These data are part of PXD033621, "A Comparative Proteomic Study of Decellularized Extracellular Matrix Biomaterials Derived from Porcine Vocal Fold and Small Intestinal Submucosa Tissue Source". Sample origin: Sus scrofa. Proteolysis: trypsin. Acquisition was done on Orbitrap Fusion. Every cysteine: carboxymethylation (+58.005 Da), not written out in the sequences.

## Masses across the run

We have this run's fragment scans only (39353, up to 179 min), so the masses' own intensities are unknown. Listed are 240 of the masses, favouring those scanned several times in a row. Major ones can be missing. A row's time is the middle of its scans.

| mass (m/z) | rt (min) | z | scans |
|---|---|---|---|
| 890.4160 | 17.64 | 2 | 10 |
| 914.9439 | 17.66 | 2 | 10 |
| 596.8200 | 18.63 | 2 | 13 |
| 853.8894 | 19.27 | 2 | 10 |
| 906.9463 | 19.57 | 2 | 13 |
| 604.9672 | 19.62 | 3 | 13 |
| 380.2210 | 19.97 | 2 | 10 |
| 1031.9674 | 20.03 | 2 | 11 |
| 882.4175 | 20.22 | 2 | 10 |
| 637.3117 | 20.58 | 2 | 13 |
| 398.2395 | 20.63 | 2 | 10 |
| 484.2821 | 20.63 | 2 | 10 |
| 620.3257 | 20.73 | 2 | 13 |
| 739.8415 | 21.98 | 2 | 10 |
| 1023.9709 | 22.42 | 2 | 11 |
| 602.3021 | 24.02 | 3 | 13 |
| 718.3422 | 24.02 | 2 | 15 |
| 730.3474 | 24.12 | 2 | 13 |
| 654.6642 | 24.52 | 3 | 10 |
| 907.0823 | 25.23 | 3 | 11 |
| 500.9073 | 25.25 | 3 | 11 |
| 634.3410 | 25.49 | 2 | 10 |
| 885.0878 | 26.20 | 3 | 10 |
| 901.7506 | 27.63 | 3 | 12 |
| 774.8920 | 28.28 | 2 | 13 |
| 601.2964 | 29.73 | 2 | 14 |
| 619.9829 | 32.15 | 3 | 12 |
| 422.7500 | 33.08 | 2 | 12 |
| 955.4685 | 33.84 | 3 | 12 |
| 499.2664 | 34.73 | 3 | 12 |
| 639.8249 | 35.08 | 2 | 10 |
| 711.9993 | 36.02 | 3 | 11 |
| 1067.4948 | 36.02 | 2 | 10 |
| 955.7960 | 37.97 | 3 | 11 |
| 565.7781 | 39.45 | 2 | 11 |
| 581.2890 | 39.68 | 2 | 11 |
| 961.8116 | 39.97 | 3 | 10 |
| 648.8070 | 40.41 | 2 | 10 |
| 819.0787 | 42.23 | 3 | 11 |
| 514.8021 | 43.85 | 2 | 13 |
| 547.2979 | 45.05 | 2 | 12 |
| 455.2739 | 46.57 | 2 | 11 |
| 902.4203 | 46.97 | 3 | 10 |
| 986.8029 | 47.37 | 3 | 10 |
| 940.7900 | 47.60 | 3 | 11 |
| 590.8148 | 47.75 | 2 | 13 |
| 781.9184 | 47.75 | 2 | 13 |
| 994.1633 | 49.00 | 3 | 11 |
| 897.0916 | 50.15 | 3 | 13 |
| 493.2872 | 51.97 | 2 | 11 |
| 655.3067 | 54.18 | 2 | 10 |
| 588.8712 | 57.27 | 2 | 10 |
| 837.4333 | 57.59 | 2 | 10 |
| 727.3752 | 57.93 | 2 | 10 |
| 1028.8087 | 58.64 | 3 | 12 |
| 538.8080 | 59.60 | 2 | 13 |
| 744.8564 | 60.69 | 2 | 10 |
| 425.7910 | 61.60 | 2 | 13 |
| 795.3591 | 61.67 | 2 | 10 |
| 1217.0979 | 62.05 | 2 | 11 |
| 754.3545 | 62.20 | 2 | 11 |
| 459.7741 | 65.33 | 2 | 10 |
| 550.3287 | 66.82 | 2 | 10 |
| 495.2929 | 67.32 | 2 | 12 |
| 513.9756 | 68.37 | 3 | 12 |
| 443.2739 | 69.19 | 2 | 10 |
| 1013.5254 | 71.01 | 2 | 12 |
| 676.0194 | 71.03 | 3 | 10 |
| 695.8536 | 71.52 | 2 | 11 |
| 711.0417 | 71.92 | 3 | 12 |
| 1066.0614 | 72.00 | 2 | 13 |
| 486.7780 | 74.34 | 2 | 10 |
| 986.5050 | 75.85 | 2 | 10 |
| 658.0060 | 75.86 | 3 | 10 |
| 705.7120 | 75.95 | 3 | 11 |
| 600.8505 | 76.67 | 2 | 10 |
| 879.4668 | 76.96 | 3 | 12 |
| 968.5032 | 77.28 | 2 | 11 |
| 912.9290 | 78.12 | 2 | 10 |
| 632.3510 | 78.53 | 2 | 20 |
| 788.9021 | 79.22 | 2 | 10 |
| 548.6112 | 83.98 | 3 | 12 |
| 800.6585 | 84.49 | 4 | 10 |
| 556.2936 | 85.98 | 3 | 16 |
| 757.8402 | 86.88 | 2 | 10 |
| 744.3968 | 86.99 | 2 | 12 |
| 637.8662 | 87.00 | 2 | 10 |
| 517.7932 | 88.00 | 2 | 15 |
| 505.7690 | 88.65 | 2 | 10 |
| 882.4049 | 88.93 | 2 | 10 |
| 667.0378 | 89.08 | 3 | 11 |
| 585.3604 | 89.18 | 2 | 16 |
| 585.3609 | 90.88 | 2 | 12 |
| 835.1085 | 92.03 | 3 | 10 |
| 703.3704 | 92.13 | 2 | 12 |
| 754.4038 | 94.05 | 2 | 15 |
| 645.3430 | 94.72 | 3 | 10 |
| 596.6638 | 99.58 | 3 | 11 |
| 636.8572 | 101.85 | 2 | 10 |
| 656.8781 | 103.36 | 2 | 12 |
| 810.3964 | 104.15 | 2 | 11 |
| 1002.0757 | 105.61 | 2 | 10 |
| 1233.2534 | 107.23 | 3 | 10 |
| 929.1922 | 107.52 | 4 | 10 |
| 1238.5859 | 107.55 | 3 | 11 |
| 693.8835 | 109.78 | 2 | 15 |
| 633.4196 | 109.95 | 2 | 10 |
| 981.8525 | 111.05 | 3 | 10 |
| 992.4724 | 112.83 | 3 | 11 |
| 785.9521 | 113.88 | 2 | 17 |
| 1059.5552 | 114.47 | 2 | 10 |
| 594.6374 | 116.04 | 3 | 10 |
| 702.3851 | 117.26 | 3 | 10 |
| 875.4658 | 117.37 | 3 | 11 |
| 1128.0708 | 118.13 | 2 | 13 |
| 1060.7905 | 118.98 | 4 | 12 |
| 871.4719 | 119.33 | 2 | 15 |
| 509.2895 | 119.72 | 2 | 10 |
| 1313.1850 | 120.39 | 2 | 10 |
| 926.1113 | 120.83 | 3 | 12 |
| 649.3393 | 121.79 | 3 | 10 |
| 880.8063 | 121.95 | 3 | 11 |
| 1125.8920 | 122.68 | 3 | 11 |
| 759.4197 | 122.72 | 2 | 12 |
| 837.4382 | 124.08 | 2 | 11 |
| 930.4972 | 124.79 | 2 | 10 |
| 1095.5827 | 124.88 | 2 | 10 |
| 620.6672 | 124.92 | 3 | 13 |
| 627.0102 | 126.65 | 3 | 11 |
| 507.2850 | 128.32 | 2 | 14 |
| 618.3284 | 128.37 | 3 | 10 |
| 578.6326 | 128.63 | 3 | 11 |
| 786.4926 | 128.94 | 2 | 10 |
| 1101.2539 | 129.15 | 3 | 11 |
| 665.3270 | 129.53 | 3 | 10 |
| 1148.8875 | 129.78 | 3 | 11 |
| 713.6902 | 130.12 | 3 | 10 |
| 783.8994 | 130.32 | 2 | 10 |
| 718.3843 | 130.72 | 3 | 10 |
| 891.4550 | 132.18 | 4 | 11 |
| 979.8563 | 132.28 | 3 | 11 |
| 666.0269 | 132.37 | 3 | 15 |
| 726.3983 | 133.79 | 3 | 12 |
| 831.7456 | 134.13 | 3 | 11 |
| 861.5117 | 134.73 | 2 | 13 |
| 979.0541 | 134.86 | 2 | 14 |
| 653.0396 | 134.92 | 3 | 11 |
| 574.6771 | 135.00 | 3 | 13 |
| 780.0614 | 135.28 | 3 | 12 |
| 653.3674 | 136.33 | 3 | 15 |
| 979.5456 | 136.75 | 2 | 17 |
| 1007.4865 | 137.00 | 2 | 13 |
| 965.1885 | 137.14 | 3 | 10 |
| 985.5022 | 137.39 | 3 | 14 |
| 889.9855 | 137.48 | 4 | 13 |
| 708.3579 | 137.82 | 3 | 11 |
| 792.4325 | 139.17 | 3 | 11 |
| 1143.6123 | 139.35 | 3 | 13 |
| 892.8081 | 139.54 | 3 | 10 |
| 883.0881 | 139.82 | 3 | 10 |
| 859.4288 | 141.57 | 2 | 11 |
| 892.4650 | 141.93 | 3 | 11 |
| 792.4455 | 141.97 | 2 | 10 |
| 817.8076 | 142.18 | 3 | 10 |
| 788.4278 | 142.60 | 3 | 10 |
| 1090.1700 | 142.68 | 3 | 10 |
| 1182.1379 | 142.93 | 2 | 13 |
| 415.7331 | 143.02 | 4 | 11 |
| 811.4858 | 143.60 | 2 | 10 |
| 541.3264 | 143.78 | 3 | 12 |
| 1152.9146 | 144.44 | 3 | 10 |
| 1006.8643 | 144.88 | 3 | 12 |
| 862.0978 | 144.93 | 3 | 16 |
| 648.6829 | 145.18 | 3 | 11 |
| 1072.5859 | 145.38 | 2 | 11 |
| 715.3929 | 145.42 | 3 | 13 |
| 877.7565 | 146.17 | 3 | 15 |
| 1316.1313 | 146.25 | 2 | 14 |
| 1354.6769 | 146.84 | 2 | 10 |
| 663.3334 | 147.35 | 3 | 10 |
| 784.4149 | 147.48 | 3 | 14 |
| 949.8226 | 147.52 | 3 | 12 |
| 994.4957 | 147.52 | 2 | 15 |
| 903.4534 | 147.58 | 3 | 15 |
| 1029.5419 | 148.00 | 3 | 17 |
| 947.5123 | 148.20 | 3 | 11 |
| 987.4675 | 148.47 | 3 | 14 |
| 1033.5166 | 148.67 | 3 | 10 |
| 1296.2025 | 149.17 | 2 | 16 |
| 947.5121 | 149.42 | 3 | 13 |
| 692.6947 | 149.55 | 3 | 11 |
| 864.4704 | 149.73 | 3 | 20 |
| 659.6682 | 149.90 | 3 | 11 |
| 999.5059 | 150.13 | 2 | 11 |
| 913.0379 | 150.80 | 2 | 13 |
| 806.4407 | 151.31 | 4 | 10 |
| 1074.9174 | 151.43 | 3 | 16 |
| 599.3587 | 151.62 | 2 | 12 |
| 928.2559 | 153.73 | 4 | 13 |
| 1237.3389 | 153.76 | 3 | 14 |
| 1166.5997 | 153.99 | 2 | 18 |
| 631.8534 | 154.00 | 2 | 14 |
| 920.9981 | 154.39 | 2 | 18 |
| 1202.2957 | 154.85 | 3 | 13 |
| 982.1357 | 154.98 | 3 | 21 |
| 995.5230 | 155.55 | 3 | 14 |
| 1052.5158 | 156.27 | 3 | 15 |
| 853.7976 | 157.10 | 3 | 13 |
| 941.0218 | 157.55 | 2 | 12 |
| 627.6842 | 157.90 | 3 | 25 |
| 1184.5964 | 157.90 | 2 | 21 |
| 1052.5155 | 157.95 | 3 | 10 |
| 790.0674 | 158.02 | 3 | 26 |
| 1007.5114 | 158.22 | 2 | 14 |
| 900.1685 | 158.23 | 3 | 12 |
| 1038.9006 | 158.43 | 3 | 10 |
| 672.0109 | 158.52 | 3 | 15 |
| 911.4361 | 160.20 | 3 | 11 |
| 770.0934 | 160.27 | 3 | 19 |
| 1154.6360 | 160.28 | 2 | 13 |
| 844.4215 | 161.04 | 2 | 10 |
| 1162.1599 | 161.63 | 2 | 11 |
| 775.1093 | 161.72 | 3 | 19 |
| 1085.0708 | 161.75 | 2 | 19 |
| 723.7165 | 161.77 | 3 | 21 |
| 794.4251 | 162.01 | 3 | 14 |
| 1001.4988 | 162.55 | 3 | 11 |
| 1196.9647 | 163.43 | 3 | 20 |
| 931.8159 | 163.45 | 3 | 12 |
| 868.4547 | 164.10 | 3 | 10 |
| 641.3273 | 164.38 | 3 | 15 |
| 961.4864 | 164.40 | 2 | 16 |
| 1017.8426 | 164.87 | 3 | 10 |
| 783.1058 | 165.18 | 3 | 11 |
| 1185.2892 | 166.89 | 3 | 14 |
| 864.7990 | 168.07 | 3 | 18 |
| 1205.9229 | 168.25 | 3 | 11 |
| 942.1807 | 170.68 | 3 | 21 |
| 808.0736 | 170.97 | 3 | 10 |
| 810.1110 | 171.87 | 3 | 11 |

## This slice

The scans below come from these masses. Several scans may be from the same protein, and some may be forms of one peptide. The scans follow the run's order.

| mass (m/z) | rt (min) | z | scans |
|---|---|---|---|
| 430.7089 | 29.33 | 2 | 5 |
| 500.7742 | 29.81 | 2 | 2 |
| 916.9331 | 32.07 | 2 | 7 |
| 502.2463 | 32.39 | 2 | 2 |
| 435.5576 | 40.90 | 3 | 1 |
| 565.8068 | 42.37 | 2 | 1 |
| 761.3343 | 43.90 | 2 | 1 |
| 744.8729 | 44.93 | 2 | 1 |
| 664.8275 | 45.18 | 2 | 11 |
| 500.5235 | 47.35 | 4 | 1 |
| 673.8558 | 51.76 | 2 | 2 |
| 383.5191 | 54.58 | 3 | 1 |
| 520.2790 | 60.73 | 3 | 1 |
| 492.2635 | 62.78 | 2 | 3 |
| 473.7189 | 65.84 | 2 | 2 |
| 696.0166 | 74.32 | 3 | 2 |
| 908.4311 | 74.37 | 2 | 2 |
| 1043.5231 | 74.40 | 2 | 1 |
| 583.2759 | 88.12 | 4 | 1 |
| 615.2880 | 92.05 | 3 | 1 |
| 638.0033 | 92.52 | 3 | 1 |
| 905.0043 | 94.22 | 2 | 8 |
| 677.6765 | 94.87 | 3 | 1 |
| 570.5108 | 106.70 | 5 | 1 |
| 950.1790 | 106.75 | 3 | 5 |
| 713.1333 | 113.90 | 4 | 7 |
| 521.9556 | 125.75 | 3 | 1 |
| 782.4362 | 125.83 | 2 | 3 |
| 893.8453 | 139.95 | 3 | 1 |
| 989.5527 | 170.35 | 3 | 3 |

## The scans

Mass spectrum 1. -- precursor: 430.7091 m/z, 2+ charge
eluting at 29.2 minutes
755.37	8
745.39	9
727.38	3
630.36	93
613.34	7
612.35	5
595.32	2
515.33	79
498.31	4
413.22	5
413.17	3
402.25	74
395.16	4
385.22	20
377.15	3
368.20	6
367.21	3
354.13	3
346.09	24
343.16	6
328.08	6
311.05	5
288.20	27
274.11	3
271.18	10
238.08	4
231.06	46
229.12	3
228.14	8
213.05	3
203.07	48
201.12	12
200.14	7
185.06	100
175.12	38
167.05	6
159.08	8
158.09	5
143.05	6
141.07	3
Annotated peaks:
mz,ion
175.12,y1 +R
288.20,y2 +L
402.25,y3 +N
515.33,y4 +L
630.36,y5 +D
745.39,y6 +D
231.06,b2 +DD
346.09,b3 +D
158.09,y1-NH3
271.18,y2-NH3
385.22,y3-NH3
498.31,y4-NH3
612.35,y5-H2O
613.34,y5-NH3
727.38,y6-H2O
213.05,b2-H2O
328.08,b3-H2O
203.07,a2
200.14,internal LN-CO
201.12,internal DL-CO
228.14,internal LN
229.12,internal DL
343.16,internal DLN
Ranking:
1. DDDLNLR (high)
From: Collagen alpha-2(VI) chain (A0A480W6C8)

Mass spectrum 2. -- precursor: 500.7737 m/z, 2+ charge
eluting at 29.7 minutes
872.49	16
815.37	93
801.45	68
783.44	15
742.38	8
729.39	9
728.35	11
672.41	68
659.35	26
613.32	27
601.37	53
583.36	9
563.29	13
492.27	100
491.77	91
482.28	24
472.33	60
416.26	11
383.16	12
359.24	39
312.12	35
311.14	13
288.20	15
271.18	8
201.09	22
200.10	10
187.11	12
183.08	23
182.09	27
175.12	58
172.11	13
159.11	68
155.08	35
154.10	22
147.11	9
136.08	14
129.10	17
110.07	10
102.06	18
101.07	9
Annotated peaks:
mz,ion
175.12,y1 +R
288.20,y2 +L
359.24,y3 +A
472.33,y4 +L
601.37,y5 +E
672.41,y6 +A
801.45,y7 +E
872.49,y8 +A
200.10,b2 +QA
271.18,y2-NH3
583.36,y5-H2O
783.44,y7-H2O
182.09,b2-H2O
183.08,b2-NH3
311.14,b3-H2O
312.12,b3-NH3
383.16,b4-NH3
101.07,a1
172.11,a2
491.77,precursor-H2O^2+
201.09,internal AE
102.06,E immonium
492.27,precursor-H2O^2+ iso1
Ranking:
1. QAEAELALR (high)
From: Plectin (PLEC, A0A8D0TKH2)

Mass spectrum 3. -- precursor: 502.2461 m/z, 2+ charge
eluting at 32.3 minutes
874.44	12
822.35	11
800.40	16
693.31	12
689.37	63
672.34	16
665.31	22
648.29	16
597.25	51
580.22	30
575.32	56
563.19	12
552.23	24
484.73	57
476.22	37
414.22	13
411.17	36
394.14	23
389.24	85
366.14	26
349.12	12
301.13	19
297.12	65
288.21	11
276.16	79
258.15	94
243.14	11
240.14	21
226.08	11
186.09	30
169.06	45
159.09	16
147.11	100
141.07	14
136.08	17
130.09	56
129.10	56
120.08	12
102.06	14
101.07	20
Annotated peaks:
mz,ion
147.11,y1 +K
276.16,y2 +E
389.24,y3 +L
575.32,y4 +W
689.37,y5 +N
874.44,y7 +GQ
129.10,y1-H2O
130.09,y1-NH3
258.15,y2-H2O
672.34,y5-NH3
800.40,y6-NH3
169.06,b2-H2O
297.12,b3-H2O
411.17,b4-H2O
597.25,b5-H2O
102.06,a1
186.09,internal GQ
243.14,internal LE
301.13,internal NW
414.22,internal NWL
101.07,Q immonium
159.09,W immonium
Ranking:
1. EGQNWLEK (high)
From: Signal peptidase complex catalytic subunit SEC11 (A0A480QU32)

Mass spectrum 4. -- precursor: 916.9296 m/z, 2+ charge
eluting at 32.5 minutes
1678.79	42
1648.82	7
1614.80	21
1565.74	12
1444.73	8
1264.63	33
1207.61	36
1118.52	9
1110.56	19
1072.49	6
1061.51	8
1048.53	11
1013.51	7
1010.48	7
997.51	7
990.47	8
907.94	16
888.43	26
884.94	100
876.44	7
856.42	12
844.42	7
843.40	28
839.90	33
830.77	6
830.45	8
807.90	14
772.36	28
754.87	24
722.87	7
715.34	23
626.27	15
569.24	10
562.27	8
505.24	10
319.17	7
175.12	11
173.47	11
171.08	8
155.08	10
Annotated peaks: no assignments
Ranking: none found

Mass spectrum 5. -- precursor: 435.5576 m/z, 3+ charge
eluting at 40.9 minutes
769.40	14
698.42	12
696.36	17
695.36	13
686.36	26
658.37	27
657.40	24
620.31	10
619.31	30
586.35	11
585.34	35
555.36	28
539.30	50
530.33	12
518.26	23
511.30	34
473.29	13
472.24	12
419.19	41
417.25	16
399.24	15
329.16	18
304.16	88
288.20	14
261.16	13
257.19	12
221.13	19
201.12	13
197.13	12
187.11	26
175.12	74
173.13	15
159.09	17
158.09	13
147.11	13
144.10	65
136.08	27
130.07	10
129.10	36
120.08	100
Annotated peaks:
mz,ion
175.12,y1 +R
304.16,y2 +E
419.19,y3 +D
518.26,y4 +V
619.31,y5 +T
329.16,b3 +DGR
539.30,b5 +PL
686.36,b6 +F
158.09,y1-NH3
769.40,b7-H2O
511.30,a5
658.37,a6
173.13,internal TV-CO
201.12,internal TV
120.08,F immonium
Ranking:
1. DGRPLFTVDER (high)
From: Gamma-sarcoglycan (SGCG, A0A8D0NH35)

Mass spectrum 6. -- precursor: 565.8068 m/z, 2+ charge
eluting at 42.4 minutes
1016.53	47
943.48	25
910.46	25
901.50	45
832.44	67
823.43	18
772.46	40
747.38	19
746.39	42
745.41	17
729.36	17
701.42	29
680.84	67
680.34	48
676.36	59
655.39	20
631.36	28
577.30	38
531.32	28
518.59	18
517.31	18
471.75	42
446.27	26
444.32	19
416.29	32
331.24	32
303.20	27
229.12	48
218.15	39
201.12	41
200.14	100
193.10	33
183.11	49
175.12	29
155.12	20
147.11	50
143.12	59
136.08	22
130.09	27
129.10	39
Annotated peaks:
mz,ion
147.11,y1 +K
303.20,y3 +GV
416.29,y4 +I
531.32,y5 +D
745.41,y7 +DV
832.44,y8 +S
129.10,y1-H2O
130.09,y1-NH3
943.48,y9-NH3
471.75,y9-H2O^2+
143.12,a2
Ranking:
1. GLQSDVDIGVK (high)
From: Calponin-2 (CNN2, Q08094)
Probable co-eluting peptide: LDEAEQLALK (2+), giving b2 229.12, y3 331.24, y4 444.32, y6 701.42, y7 772.46, y8 901.50, y9 1016.53

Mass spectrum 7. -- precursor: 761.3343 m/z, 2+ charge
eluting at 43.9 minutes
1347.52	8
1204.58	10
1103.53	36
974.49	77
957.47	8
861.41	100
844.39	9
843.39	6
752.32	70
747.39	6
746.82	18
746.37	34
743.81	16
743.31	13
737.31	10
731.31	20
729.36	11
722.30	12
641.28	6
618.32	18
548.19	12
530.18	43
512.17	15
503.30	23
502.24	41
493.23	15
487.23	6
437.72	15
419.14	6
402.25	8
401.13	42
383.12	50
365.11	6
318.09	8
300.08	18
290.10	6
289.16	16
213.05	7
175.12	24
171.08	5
Annotated peaks:
mz,ion
175.12,y1 +R
289.16,y2 +N
402.25,y3 +I
503.30,y4 +T
618.32,y5 +D
861.41,y7 +DQ
974.49,y8 +I
1103.53,y9 +E
1204.58,y10 +T
318.09,b3 +[Formyl]-SDS
419.14,b4 +T
548.19,b5 +E
729.36,y6-NH3
843.39,y7-H2O
844.39,y7-NH3
957.47,y8-NH3
213.05,b2-H2O
300.08,b3-H2O
401.13,b4-H2O
530.18,b5-H2O
290.10,a3
Ranking:
1. [Formyl]-SDSTEIDQDTINR (fairly high)
From: Collagen alpha-2(VI) chain (A0A480W6C8)

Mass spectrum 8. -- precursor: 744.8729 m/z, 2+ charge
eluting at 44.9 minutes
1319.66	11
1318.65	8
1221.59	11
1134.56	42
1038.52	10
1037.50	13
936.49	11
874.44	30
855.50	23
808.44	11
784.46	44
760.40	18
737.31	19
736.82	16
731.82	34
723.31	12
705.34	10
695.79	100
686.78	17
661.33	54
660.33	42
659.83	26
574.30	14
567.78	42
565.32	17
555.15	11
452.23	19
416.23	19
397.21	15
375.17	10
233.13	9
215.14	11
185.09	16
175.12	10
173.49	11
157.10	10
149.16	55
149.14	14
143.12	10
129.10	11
Annotated peaks:
mz,ion
175.12,y1 +R
416.23,y4 +PGS
574.30,y6 +SA
661.33,y7 +S
760.40,y8 +V
874.44,y9 +N
1037.50,y10 +Y
1134.56,y11 +P
567.78,y11^2+
1221.59,y12 +S
1318.65,y13 +P
659.83,y13^2+
143.12,a2
375.17,internal PYN
1319.66,y13 iso1
Ranking:
1. GLPSPYNVSSAPGSR (high)
From: Desmoplakin (A0A480EUM4)

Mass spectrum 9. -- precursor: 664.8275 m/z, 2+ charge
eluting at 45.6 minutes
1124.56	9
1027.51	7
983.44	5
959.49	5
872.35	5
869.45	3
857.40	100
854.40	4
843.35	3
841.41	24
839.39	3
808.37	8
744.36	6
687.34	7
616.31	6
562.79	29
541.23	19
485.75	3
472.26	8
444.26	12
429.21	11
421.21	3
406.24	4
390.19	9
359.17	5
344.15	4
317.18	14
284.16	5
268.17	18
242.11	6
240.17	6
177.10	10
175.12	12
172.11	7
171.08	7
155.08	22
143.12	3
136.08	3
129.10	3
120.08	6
Annotated peaks: no assignments
Ranking: no confident match

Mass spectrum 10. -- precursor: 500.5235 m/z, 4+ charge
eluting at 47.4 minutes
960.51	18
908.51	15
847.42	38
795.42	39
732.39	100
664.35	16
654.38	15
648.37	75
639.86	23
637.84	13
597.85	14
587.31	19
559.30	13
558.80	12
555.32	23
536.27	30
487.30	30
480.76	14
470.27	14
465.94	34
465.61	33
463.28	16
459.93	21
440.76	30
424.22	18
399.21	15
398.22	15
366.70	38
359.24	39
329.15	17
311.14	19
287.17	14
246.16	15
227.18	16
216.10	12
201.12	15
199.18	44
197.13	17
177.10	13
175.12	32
Annotated peaks:
mz,ion
175.12,y1 +R
399.21,y3 +SH
536.27,y4 +H
732.39,y6 +PV
366.70,y6^2+
847.42,y7 +D
424.22,y7^2+
960.51,y8 +I
480.76,y8^2+
558.80,y10^2+ +GV
587.31,y11^2+ +G
637.84,y12^2+ +T
227.18,b2 +LL
555.32,b5 +EAQ
654.38,b6 +V
664.35,y13-H2O^2+
199.18,a2
197.13,internal PV
216.10,internal TGG
311.14,internal EAQ-H2O
329.15,internal EAQ
559.30,y10^2+ iso1
Ranking:
1. LLEAQVATGGVIDPVHSHR (high)
From: Plectin (PLEC, A0A8D0TKH2)

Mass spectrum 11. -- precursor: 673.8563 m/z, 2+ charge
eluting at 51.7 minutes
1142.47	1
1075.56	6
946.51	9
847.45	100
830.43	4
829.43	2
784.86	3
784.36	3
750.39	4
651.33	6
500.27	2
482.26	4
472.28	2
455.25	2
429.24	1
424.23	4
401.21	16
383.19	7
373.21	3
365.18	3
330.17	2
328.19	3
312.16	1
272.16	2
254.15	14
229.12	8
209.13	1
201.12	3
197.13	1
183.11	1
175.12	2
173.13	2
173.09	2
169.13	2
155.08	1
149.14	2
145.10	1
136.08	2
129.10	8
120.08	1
Annotated peaks:
mz,ion
175.12,y1 +R
651.33,y6
750.39,y7 +V
847.45,y8 +P
424.23,y8^2+
946.51,y9 +V
1075.56,y10 +E
173.09,b2 +AT
272.16,b3 +V
401.21,b4 +E
500.27,b5 +V
829.43,y8-H2O
830.43,y8-NH3
155.08,b2-H2O
254.15,b3-H2O
383.19,b4-H2O
482.26,b5-H2O
145.10,a2
373.21,a4
472.28,a5
169.13,internal VP-CO
173.13,internal TV-CO
183.11,internal TV-H2O
197.13,internal VP
201.12,internal TV
229.12,internal VE
312.16,internal TVE-H2O
328.19,internal VEV
330.17,internal TVE
429.24,internal TVEV
120.08,F immonium
Ranking:
1. ATVEVPVGSFQGR (high)
From: Plectin (PLEC, A0A8D0TKH2)

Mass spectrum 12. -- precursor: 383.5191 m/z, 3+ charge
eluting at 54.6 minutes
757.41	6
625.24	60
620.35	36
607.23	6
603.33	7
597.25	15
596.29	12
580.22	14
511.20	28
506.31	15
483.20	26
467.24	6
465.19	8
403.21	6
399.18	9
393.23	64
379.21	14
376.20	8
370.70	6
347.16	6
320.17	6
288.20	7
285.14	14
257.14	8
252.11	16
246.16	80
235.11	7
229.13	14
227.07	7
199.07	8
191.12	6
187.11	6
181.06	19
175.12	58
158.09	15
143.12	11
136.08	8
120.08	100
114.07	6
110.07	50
Annotated peaks:
mz,ion
175.12,y1 +R
246.16,y2 +A
393.23,y3 +F
506.31,y4 +L
620.35,y5 +N
757.41,y6 +H
379.21,y6^2+
158.09,y1-NH3
229.13,y2-NH3
376.20,y3-NH3
603.33,y5-NH3
370.70,y6-NH3^2+
227.07,b2-H2O
511.20,b4-H2O
625.24,b5-H2O
252.11,internal HN
257.14,internal FH-CO
285.14,internal FH
399.18,internal FHN
110.07,H immonium
120.08,F immonium
Ranking:
1. EDFHNLFAR (high)
From: Kelch like family member 23 (SSB, A0A8D1RS28)

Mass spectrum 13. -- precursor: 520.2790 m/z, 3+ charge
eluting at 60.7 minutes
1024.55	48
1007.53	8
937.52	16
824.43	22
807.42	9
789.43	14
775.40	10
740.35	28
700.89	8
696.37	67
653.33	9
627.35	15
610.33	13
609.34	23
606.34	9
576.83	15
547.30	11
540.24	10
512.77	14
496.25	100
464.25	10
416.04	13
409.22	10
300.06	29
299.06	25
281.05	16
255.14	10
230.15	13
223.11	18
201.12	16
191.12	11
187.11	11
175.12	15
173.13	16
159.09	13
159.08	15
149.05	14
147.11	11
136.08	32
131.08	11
Annotated peaks:
mz,ion
175.12,y1 +R
409.22,y3 +SF
496.25,y4 +S
609.34,y5 +I
696.37,y6 +S
824.43,y7 +Q
937.52,y8 +L
1024.55,y9 +S
512.77,y9^2+
576.83,y10^2+ +K
627.35,y11^2+ +T
700.89,y12^2+ +F
159.08,b2 +AS
1007.53,y9-NH3
131.08,a2
173.13,internal SL-CO
201.12,internal SL
230.15,internal TK
464.25,internal SFTK
Ranking:
1. ASFTKSLQSISSFR (high)
From: Collagen alpha-2(VI) chain (A0A480W6C8)

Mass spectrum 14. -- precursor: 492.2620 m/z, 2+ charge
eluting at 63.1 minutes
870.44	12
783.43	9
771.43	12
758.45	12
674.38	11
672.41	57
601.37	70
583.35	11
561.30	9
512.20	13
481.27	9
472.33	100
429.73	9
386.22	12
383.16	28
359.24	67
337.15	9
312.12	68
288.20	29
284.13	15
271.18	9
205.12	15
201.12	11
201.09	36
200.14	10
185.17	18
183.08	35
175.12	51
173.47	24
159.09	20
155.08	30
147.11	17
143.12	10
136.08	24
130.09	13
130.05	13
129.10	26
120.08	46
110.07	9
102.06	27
Relative to scan 2, this peptide measures about 17.02 Da lighter. The peaks in common include that scan's y1, y2, y3, y4, y5 and y6. Moved by the same mass: that scan's b2 to 183.08.
Annotated peaks:
mz,ion
175.12,y1 +R
288.20,y2 +L
359.24,y3 +A
472.33,y4 +L
601.37,y5 +E
672.41,y6 +A
183.08,b2 +[Gln->pyro-Glu]-QA
312.12,b3 +E
383.16,b4 +A
512.20,b5 +E
271.18,y2-NH3
583.35,y5-H2O
783.43,y7-H2O
155.08,a2
284.13,a3
201.09,internal AE
102.06,E immonium
Ranking:
1. [Gln->pyro-Glu]-QAEAELALR (high)
From: Plectin (PLEC, A0A8D0TKH2)

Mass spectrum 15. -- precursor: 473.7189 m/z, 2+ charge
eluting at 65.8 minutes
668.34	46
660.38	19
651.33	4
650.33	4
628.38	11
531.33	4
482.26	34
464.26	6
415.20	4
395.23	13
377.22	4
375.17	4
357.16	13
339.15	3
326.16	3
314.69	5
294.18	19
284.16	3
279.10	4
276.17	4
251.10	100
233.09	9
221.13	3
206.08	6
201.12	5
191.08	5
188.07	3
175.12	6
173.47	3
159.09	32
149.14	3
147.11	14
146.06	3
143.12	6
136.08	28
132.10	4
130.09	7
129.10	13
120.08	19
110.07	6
Annotated peaks:
mz,ion
147.11,y1 +K
294.18,y2 +F
395.23,y3 +T
482.26,y4 +S
668.34,y5 +W
279.10,b2 +DY
129.10,y1-H2O
130.09,y1-NH3
276.17,y2-H2O
377.22,y3-H2O
464.26,y4-H2O
650.33,y5-H2O
326.16,y5-NH3^2+
251.10,a2
357.16,internal WST-H2O
375.17,internal WST
120.08,F immonium
136.08,Y immonium
159.09,W immonium
Ranking:
1. DYWSTFK (high)
From: Apolipoprotein C-III (APOC3, P27917)

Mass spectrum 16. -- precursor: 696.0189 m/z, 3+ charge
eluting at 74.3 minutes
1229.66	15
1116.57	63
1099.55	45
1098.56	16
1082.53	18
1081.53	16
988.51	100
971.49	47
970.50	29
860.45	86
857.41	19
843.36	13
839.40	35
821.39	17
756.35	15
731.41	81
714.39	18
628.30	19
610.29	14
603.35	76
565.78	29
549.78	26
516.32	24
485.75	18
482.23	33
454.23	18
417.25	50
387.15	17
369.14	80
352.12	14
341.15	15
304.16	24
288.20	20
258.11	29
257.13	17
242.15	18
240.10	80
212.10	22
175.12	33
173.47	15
Annotated peaks:
mz,ion
175.12,y1 +R
304.16,y2 +E
417.25,y3 +L
516.32,y4 +V
603.35,y5 +S
731.41,y6 +Q
860.45,y7 +E
988.51,y8 +Q
1116.57,y9 +Q
1229.66,y10 +L
258.11,b2 +EQ
387.15,b3 +E
628.30,b5 +LQ
756.35,b6 +Q
857.41,b7 +T
970.50,b8 +L
1098.56,b9 +Q
714.39,y6-NH3
971.49,y8-NH3
485.75,y8-H2O^2+
1099.55,y9-NH3
549.78,y9-H2O^2+
240.10,b2-H2O
369.14,b3-H2O
482.23,b4-H2O
610.29,b5-H2O
839.40,b7-H2O
1081.53,b9-NH3
242.15,internal LQ
257.13,internal QQ
1082.53,b9-NH3 iso1
Ranking:
1. EQELQQTLQQEQSVLER (high)
From: Plectin (PLEC, A0A8D0TKH2)

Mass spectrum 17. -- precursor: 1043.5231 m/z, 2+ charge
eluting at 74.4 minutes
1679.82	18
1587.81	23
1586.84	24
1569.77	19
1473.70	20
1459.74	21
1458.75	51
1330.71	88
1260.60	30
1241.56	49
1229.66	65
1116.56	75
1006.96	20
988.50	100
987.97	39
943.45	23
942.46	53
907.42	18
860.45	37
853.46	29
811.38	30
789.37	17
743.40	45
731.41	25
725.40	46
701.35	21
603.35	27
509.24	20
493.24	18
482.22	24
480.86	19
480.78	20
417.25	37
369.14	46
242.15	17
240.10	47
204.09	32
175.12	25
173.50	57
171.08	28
The same neutral mass as scan 16, in a different charge state and at about the same time. The peaks in common include scan 16's y1, y3, y5, y6, y7, y8, y9 and y10.
Annotated peaks:
mz,ion
175.12,y1 +R
417.25,y3 +LE
603.35,y5 +SV
731.41,y6 +Q
860.45,y7 +E
988.50,y8 +Q
1116.56,y9 +Q
1229.66,y10 +L
1330.71,y11 +T
1458.75,y12 +Q
1586.84,y13 +Q
1569.77,y13-NH3
240.10,b2-H2O
369.14,b3-H2O
482.22,b4-H2O
242.15,internal LQ
Ranking:
1. EQELQQTLQQEQSVLER (high)
From: Plectin (PLEC, A0A8D0TKH2)

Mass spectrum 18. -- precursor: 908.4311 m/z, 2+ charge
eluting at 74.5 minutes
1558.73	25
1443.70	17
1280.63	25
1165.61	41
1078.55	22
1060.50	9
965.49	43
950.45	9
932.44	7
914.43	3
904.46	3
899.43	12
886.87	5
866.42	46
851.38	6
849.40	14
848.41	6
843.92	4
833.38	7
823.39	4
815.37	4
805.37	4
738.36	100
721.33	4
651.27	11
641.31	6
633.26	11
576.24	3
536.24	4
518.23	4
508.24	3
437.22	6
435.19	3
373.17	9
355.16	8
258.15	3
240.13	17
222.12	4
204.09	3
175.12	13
Annotated peaks:
mz,ion
175.12,y1 +R
437.22,y3 +FD
641.31,y5 +GF
738.36,y6 +P
866.42,y7 +Q
965.49,y8 +V
1165.61,y10 +SL
1280.63,y11 +D
1443.70,y12 +Y
1558.73,y13 +D
843.92,y14^2+ +K
258.15,b2 +EK
373.17,b3 +D
536.24,b4 +Y
651.27,b5 +D
851.38,b7 +SL
950.45,b8 +V
721.33,y6-NH3
848.41,y7-H2O
849.40,y7-NH3
240.13,b2-H2O
355.16,b3-H2O
518.23,b4-H2O
633.26,b5-H2O
833.38,b7-H2O
932.44,b8-H2O
1060.50,b9-H2O
508.24,a4
823.39,a7
899.43,precursor-H2O^2+
Ranking:
1. EKDYDSLVQPGFFDR (high)
From: Collagen alpha-2(VI) chain (A0A480W6C8)

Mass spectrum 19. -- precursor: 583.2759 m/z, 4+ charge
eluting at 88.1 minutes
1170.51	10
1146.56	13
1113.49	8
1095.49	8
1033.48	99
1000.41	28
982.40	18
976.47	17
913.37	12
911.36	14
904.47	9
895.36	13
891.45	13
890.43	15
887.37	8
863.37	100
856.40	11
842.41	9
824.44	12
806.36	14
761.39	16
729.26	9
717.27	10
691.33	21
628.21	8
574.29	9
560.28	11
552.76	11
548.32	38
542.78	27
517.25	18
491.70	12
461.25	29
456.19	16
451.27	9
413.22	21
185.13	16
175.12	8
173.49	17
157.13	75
Annotated peaks:
mz,ion
413.22,y3 +HEK
560.28,y4 +F
691.33,y5 +M
806.36,y6 +D
863.37,y7 +G
976.47,y8 +I
1033.48,y9 +G
517.25,y9^2+
1146.56,y10 +I
185.13,b2 +AL
913.37,b8
1113.49,b10 +VT
895.36,b8-H2O
1095.49,b10-H2O
157.13,a2
Ranking:
1. ALCN[Deamidated]HDVTVTAIGIGDMFHEK (fairly high)
From: Collagen alpha-2(VI) chain (A0A480W6C8)

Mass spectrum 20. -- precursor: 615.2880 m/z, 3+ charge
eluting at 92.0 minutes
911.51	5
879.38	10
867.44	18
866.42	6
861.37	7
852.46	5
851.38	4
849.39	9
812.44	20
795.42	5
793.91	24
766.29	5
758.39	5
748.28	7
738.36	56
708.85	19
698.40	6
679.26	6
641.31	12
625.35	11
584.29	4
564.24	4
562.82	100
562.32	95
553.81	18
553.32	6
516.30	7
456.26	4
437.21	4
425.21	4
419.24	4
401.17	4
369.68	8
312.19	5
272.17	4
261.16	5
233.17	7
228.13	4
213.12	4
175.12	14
Against scan 18, this peptide measures about 27.99 Da heavier. Recurring here: scan 18's y1, y3, y5, y6 and y7. Shifted by that mass: scan 18's b3 to 401.17, b4 to 564.24, b5 to 679.26, b7 to 879.38.
Annotated peaks:
mz,ion
175.12,y1 +R
437.21,y3 +FD
584.29,y4 +F
641.31,y5 +G
738.36,y6 +P
369.68,y6^2+
866.42,y7 +Q
401.17,b3 +[Formyl]-EKD
564.24,b4 +Y
679.26,b5 +D
766.29,b6 +S
879.38,b7 +L
849.39,y7-NH3
748.28,b6-H2O
861.37,b7-H2O
851.38,a7
Ranking:
1. [Formyl]-EKDYDSLVQPGFFDR (fairly high)
From: Collagen alpha-2(VI) chain (A0A480W6C8)

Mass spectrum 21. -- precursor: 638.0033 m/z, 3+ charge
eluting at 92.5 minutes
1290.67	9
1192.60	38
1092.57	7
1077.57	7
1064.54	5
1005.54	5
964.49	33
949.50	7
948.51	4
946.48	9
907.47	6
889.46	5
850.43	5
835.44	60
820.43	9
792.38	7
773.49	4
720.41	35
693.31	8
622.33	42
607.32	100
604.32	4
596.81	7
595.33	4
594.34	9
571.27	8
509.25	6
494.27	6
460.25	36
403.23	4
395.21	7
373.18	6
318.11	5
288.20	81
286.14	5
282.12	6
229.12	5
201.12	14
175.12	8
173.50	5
Annotated peaks:
mz,ion
175.12,y1 +R
288.20,y2 +L
403.23,y3 +D
460.25,y4 +G
607.32,y5 +F
720.41,y6 +I
835.44,y7 +D
1005.54,y9 +GL
1092.57,y10 +S
1290.67,y12 +PT
509.25,b6
622.33,b7 +L
820.43,b9 +PT
907.47,b10 +S
964.49,b11 +G
1077.57,b12 +L
1192.60,b13 +D
596.81,b13^2+
494.27,y9-H2O^2+
604.32,b7-H2O
889.46,b10-H2O
946.48,b11-H2O
594.34,a7
201.12,internal LD-CO
229.12,internal LD
282.12,internal GSH
286.14,internal PTS
373.18,internal SGLD
395.21,internal GSHL
571.27,internal PTSGLD
Ranking:
1. GAVGSHLPTSGLDIFGDLR (high)
From: Signal peptidase complex catalytic subunit SEC11 (A0A480QU32)

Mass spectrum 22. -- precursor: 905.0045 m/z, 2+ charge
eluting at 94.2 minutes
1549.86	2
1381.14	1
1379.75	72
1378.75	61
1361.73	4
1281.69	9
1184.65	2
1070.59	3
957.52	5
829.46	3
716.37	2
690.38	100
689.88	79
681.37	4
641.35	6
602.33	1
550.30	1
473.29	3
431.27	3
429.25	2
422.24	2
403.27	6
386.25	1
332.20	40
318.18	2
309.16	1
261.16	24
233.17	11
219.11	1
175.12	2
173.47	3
Annotated peaks:
mz,ion
175.12,y1 +R
473.29,y4 +QGL
602.33,y5 +E
716.37,y6 +N
829.46,y7 +L
957.52,y8 +Q
1184.65,y10 +NL
1281.69,y11 +P
641.35,y11^2+
1378.75,y12 +P
689.88,y12^2+
261.16,b2 +LF
332.20,b3 +A
431.27,b4 +V
1361.73,y12-NH3
681.37,y12-NH3^2+
233.17,a2
403.27,a4
219.11,internal FA
309.16,internal PPN
318.18,internal FAV
422.24,internal PPNL
550.30,internal PPNLQ
690.38,y12^2+ iso1
1379.75,y12 iso1
Ranking:
1. LFAVPPNLQLNEQGLR (high)
From: Collagen alpha-2(VI) chain (A0A480W6C8)

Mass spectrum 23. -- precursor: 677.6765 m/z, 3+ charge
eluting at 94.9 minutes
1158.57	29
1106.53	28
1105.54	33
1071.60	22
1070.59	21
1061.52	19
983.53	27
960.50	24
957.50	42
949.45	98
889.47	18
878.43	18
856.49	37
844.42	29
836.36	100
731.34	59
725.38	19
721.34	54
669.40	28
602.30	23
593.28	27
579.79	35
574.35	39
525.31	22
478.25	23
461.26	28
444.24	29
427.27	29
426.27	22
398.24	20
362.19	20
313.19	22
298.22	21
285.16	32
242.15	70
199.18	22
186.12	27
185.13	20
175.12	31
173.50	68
Annotated peaks:
mz,ion
175.12,y1 +R
478.25,y4 +MAT
593.28,y5 +D
721.34,y6 +Q
836.36,y7 +D
949.45,y8 +I
1105.54,y10 +GV
983.53,b10
242.15,internal AVA
285.16,internal QGV
398.24,internal QGVI
Ranking:
1. LSLQDAVAQGVIDQDMATR (fairly high)
From: Desmoplakin (A0A480EUM4)

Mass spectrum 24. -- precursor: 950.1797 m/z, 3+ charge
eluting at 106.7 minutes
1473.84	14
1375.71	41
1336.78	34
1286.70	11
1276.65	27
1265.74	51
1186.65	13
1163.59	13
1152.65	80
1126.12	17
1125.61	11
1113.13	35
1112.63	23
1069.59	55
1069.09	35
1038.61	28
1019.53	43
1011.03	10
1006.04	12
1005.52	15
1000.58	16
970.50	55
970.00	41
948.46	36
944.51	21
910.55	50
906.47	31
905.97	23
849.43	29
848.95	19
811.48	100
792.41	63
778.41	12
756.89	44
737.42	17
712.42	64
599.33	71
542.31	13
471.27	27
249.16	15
Annotated peaks:
mz,ion
471.27,y5
542.31,y6 +A
599.33,y7 +G
712.42,y8 +L
811.48,y9 +V
910.55,y10 +V
1038.61,y11 +Q
1152.65,y12 +N
1265.74,y13 +I
1336.78,y14 +A
1473.84,y15 +H
737.42,y15^2+
1000.58,y21^2+
1112.63,y23^2+ +SH
1286.70,y26^2+ +NSF
948.46,b8
1276.65,b12
1375.71,b13 +V
756.89,b14^2+ +H
792.41,b15^2+ +A
848.95,b16^2+ +I
905.97,b17^2+ +N
970.00,b18^2+ +Q
1019.53,b19^2+ +V
1125.61,b21^2+ +VL
1011.03,b19-NH3^2+
249.16,a2
944.51,precursor-NH3^3+
906.47,b17^2+ iso1
970.50,b18^2+ iso1
1113.13,y23^2+ iso1
1126.12,b21^2+ iso1
Ranking:
1. YLNSFSHVGTGIVHAINQVVLGAPAGAR (high)
From: Collagen alpha-2(VI) chain (A0A480W6C8)

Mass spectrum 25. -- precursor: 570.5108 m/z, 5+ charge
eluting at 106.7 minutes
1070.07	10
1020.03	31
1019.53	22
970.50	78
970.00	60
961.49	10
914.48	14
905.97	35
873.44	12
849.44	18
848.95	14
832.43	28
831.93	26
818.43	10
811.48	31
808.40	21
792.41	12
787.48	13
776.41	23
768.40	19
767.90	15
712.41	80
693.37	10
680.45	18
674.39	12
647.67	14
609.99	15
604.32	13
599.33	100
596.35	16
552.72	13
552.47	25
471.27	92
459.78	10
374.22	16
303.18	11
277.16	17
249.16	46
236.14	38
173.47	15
Same neutral mass as scan 24, in a different charge state and at about the same time. Shared peaks include that scan's b16^2+, b17^2+, b18^2+, b19^2+, y5, y7, y8 and y9.
Annotated peaks:
mz,ion
303.18,y3 +GAR
374.22,y4 +A
471.27,y5 +P
236.14,y5^2+
599.33,y7 +GA
712.41,y8 +L
811.48,y9 +V
277.16,b2 +YL
792.41,b15^2+
848.95,b16^2+ +I
905.97,b17^2+ +N
604.32,b17^3+
970.00,b18^2+ +Q
1019.53,b19^2+ +V
961.49,b18-NH3^2+
249.16,a2
849.44,b16^2+ iso1
970.50,b18^2+ iso1
1020.03,b19^2+ iso1
Ranking:
1. YLNSFSHVGTGIVHAINQVVLGAPAGAR (fairly high)
From: Collagen alpha-2(VI) chain (A0A480W6C8)

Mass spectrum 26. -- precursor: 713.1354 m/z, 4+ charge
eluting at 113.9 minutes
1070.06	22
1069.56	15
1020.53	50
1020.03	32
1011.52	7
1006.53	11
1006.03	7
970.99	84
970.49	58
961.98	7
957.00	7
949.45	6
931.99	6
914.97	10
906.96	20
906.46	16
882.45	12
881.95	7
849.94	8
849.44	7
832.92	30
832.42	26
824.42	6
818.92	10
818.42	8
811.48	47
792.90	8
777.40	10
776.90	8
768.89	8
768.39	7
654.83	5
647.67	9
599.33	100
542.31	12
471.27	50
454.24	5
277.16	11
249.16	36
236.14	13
Compared with scan 25, this peptide measures about 0.99 Da heavier. Shared peaks include that scan's b2, y5, y5^2+, y7 and y9. Moved by the same mass, divided by the ion's charge: scan 25's b15^2+ to 792.90, b16^2+ to 849.44, b17^2+ to 906.46, b18^2+ to 970.49, b19^2+ to 1020.03.
Annotated peaks:
mz,ion
471.27,y5
236.14,y5^2+
542.31,y6 +A
599.33,y7 +G
811.48,y9 +VL
277.16,b2 +YL
949.45,b8
792.90,b15^2+
849.44,b16^2+ +I
906.46,b17^2+ +N
970.49,b18^2+ +Q
1020.03,b19^2+ +V
1069.56,b20^2+ +V
454.24,y5-NH3
961.98,b18-NH3^2+
1011.52,b19-NH3^2+
249.16,a2
849.94,b16^2+ iso1
906.96,b17^2+ iso1
970.99,b18^2+ iso1
1020.53,b19^2+ iso1
1070.06,b20^2+ iso1
Ranking:
1. YLN[Deamidated]SFSHVGTGIVHAINQVVLGAPAGAR (medium)
From: Collagen alpha-2(VI) chain (A0A480W6C8), if the peptide is right

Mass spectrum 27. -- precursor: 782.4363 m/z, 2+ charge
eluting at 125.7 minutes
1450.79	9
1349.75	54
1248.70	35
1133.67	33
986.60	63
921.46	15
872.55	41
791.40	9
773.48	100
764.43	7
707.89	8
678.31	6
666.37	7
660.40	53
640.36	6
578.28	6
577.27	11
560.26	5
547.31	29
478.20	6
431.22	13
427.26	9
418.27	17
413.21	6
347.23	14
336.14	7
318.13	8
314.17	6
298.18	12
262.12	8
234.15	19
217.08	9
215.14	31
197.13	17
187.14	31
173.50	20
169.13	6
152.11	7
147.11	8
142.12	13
Annotated peaks:
mz,ion
147.11,y1 +K
234.15,y2 +S
347.23,y3 +L
418.27,y4 +A
547.31,y5 +E
660.40,y6 +I
773.48,y7 +I
872.55,y8 +V
986.60,y9 +N
1133.67,y10 +F
1248.70,y11 +D
1349.75,y12 +T
1450.79,y13 +T
215.14,b2 +LT
431.22,b4 +TD
578.28,b5 +F
791.40,b7 +NV
666.37,y12-H2O^2+
197.13,b2-H2O
298.18,b3-H2O
413.21,b4-H2O
187.14,a2
217.08,internal TD
262.12,internal FN
314.17,internal IEA
318.13,internal TTD
427.26,internal IIEA
478.20,internal TDFN
Ranking:
1. LTTDFNVIIEALSK (high)
From: Kelch like family member 23 (SSB, A0A8D1RS28)

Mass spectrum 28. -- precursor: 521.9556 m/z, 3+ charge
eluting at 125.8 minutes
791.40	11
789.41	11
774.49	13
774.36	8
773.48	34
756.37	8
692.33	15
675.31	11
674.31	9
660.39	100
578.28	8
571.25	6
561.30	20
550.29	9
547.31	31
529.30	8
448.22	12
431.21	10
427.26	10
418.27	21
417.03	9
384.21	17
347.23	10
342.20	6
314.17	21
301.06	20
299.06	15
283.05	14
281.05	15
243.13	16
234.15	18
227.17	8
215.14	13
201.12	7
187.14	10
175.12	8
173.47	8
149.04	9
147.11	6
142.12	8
The same neutral mass as scan 27, at another charge and at about the same time. The peaks in common include that scan's b7, y1, y2, y3, y4, y5, y6 and y7.
Annotated peaks:
mz,ion
147.11,y1 +K
234.15,y2 +S
347.23,y3 +L
418.27,y4 +A
547.31,y5 +E
660.39,y6 +I
773.48,y7 +I
215.14,b2 +LT
431.21,b4 +TD
578.28,b5 +F
692.33,b6 +N
791.40,b7 +V
201.12,y4-NH3^2+
529.30,y5-H2O
674.31,b6-H2O
187.14,a2
550.29,a5
227.17,internal II
243.13,internal IE
314.17,internal IEA
427.26,internal IIEA
Ranking:
1. LTTDFNVIIEALSK (fairly high)
From: Kelch like family member 23 (SSB, A0A8D1RS28)

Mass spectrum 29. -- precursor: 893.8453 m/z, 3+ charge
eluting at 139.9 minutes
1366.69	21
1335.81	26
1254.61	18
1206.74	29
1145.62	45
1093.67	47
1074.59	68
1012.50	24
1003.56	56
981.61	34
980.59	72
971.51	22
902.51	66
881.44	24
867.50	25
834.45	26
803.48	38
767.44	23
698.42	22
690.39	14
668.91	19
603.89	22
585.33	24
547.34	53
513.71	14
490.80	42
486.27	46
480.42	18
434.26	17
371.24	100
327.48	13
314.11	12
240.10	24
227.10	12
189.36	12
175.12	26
Annotated peaks:
mz,ion
175.12,y1 +R
371.24,y3 +PV
486.27,y4 +D
585.33,y5 +V
698.42,y6 +L
902.51,y8 +GF
1003.56,y9 +T
1074.59,y10 +A
1145.62,y11 +A
867.50,b9
434.26,b9^2+
980.59,b10 +L
490.80,b10^2+
1093.67,b11 +L
547.34,b11^2+
1206.74,b12 +L
603.89,b12^2+
1335.81,b13 +E
803.48,b16^2+ +AQA
Ranking:
1. GLLRPSTAALLLEAQAATGFLVDPVR (high)
From: Plectin (PLEC, A0A8D0TKH2)

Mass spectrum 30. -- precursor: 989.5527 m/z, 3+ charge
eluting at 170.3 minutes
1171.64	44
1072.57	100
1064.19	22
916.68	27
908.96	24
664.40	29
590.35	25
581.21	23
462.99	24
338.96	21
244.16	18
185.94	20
Annotated peaks:
mz,ion
244.16,y4^2+
1072.57,y10
1171.64,y11 +V
Ranking:
1. LITVNTPDLVLFVGEALVGNEAVDQLVK (low)
From: Signal recognition particle receptor subunit alpha (SRPRA, A0A8D0ZQA8), if the peptide is right

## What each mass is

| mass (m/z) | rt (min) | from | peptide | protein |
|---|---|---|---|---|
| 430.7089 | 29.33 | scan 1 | DDDLNLR | Collagen alpha-2(VI) chain (A0A480W6C8) |
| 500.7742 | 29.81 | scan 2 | QAEAELALR | PLEC |
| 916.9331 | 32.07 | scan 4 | unknown | - |
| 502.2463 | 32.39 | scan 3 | EGQNWLEK | Signal peptidase complex catalytic subunit SEC11 (A0A480QU32) |
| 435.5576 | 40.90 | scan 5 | DGRPLFTVDER | SGCG |
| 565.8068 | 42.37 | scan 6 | GLQSDVDIGVK | CNN2 |
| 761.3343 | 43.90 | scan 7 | [Formyl]-SDSTEIDQDTINR | Collagen alpha-2(VI) chain (A0A480W6C8) |
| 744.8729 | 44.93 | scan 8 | GLPSPYNVSSAPGSR | Desmoplakin (A0A480EUM4) |
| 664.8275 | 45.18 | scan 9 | unknown | - |
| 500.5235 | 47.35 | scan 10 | LLEAQVATGGVIDPVHSHR | PLEC |
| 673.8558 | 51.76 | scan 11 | ATVEVPVGSFQGR | PLEC |
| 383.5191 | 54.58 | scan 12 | EDFHNLFAR | SSB |
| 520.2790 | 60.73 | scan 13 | ASFTKSLQSISSFR | Collagen alpha-2(VI) chain (A0A480W6C8) |
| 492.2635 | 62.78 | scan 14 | [Gln->pyro-Glu]-QAEAELALR | PLEC |
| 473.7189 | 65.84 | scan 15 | DYWSTFK | APOC3 |
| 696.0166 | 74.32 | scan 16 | EQELQQTLQQEQSVLER | PLEC |
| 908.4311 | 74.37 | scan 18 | EKDYDSLVQPGFFDR | Collagen alpha-2(VI) chain (A0A480W6C8) |
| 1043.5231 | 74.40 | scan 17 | EQELQQTLQQEQSVLER | PLEC |
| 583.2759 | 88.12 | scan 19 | ALCN[Deamidated]HDVTVTAIGIGDMFHEK | Collagen alpha-2(VI) chain (A0A480W6C8) |
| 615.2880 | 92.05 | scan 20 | [Formyl]-EKDYDSLVQPGFFDR | Collagen alpha-2(VI) chain (A0A480W6C8) |
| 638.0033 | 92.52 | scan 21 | GAVGSHLPTSGLDIFGDLR | Signal peptidase complex catalytic subunit SEC11 (A0A480QU32) |
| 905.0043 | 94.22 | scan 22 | LFAVPPNLQLNEQGLR | Collagen alpha-2(VI) chain (A0A480W6C8) |
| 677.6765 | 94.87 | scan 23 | LSLQDAVAQGVIDQDMATR | Desmoplakin (A0A480EUM4) |
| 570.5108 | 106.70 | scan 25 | YLNSFSHVGTGIVHAINQVVLGAPAGAR | Collagen alpha-2(VI) chain (A0A480W6C8) |
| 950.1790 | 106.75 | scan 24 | YLNSFSHVGTGIVHAINQVVLGAPAGAR | Collagen alpha-2(VI) chain (A0A480W6C8) |
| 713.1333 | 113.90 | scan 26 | YLN[Deamidated]SFSHVGTGIVHAINQVVLGAPAGAR (uncertain) | Collagen alpha-2(VI) chain (A0A480W6C8), if the peptide is right |
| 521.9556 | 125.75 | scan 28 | LTTDFNVIIEALSK | SSB |
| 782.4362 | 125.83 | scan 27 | LTTDFNVIIEALSK | SSB |
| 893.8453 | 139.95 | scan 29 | GLLRPSTAALLLEAQAATGFLVDPVR | PLEC |
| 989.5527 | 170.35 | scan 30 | LITVNTPDLVLFVGEALVGNEAVDQLVK (uncertain) | SRPRA, if the peptide is right |

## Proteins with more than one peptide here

- Scans 1, 7, 13, 18, 19, 20, 22, 24 and 25: 7 peptides of Collagen alpha-2(VI) chain (A0A480W6C8). These scans cover residues 124-137, 195-210, 229-241, 747-774, 918-945 and 1007-1021 of its 1027 residues. Scan 26 may belong here too.
- Scans 2, 10, 11, 14, 16, 17 and 29: 5 peptides of Plectin (PLEC, A0A8D0TKH2). These scans cover residues 1504-1512, 2054-2070, 3229-3241, 3370-3395 and 3456-3474 of its 4539 residues.
- Scans 3 and 21: 2 peptides of Signal peptidase complex catalytic subunit SEC11 (A0A480QU32). These scans cover residues 101-119 and 236-243 of its 297 residues.
- Scans 8 and 23: 2 peptides of Desmoplakin (A0A480EUM4). These scans cover residues 2683-2701 and 2826-2840 of its 2885 residues.
- Scans 12, 27 and 28: 2 peptides of Kelch like family member 23 (SSB, A0A8D1RS28). These scans cover residues 108-121 and 293-301 of its 448 residues.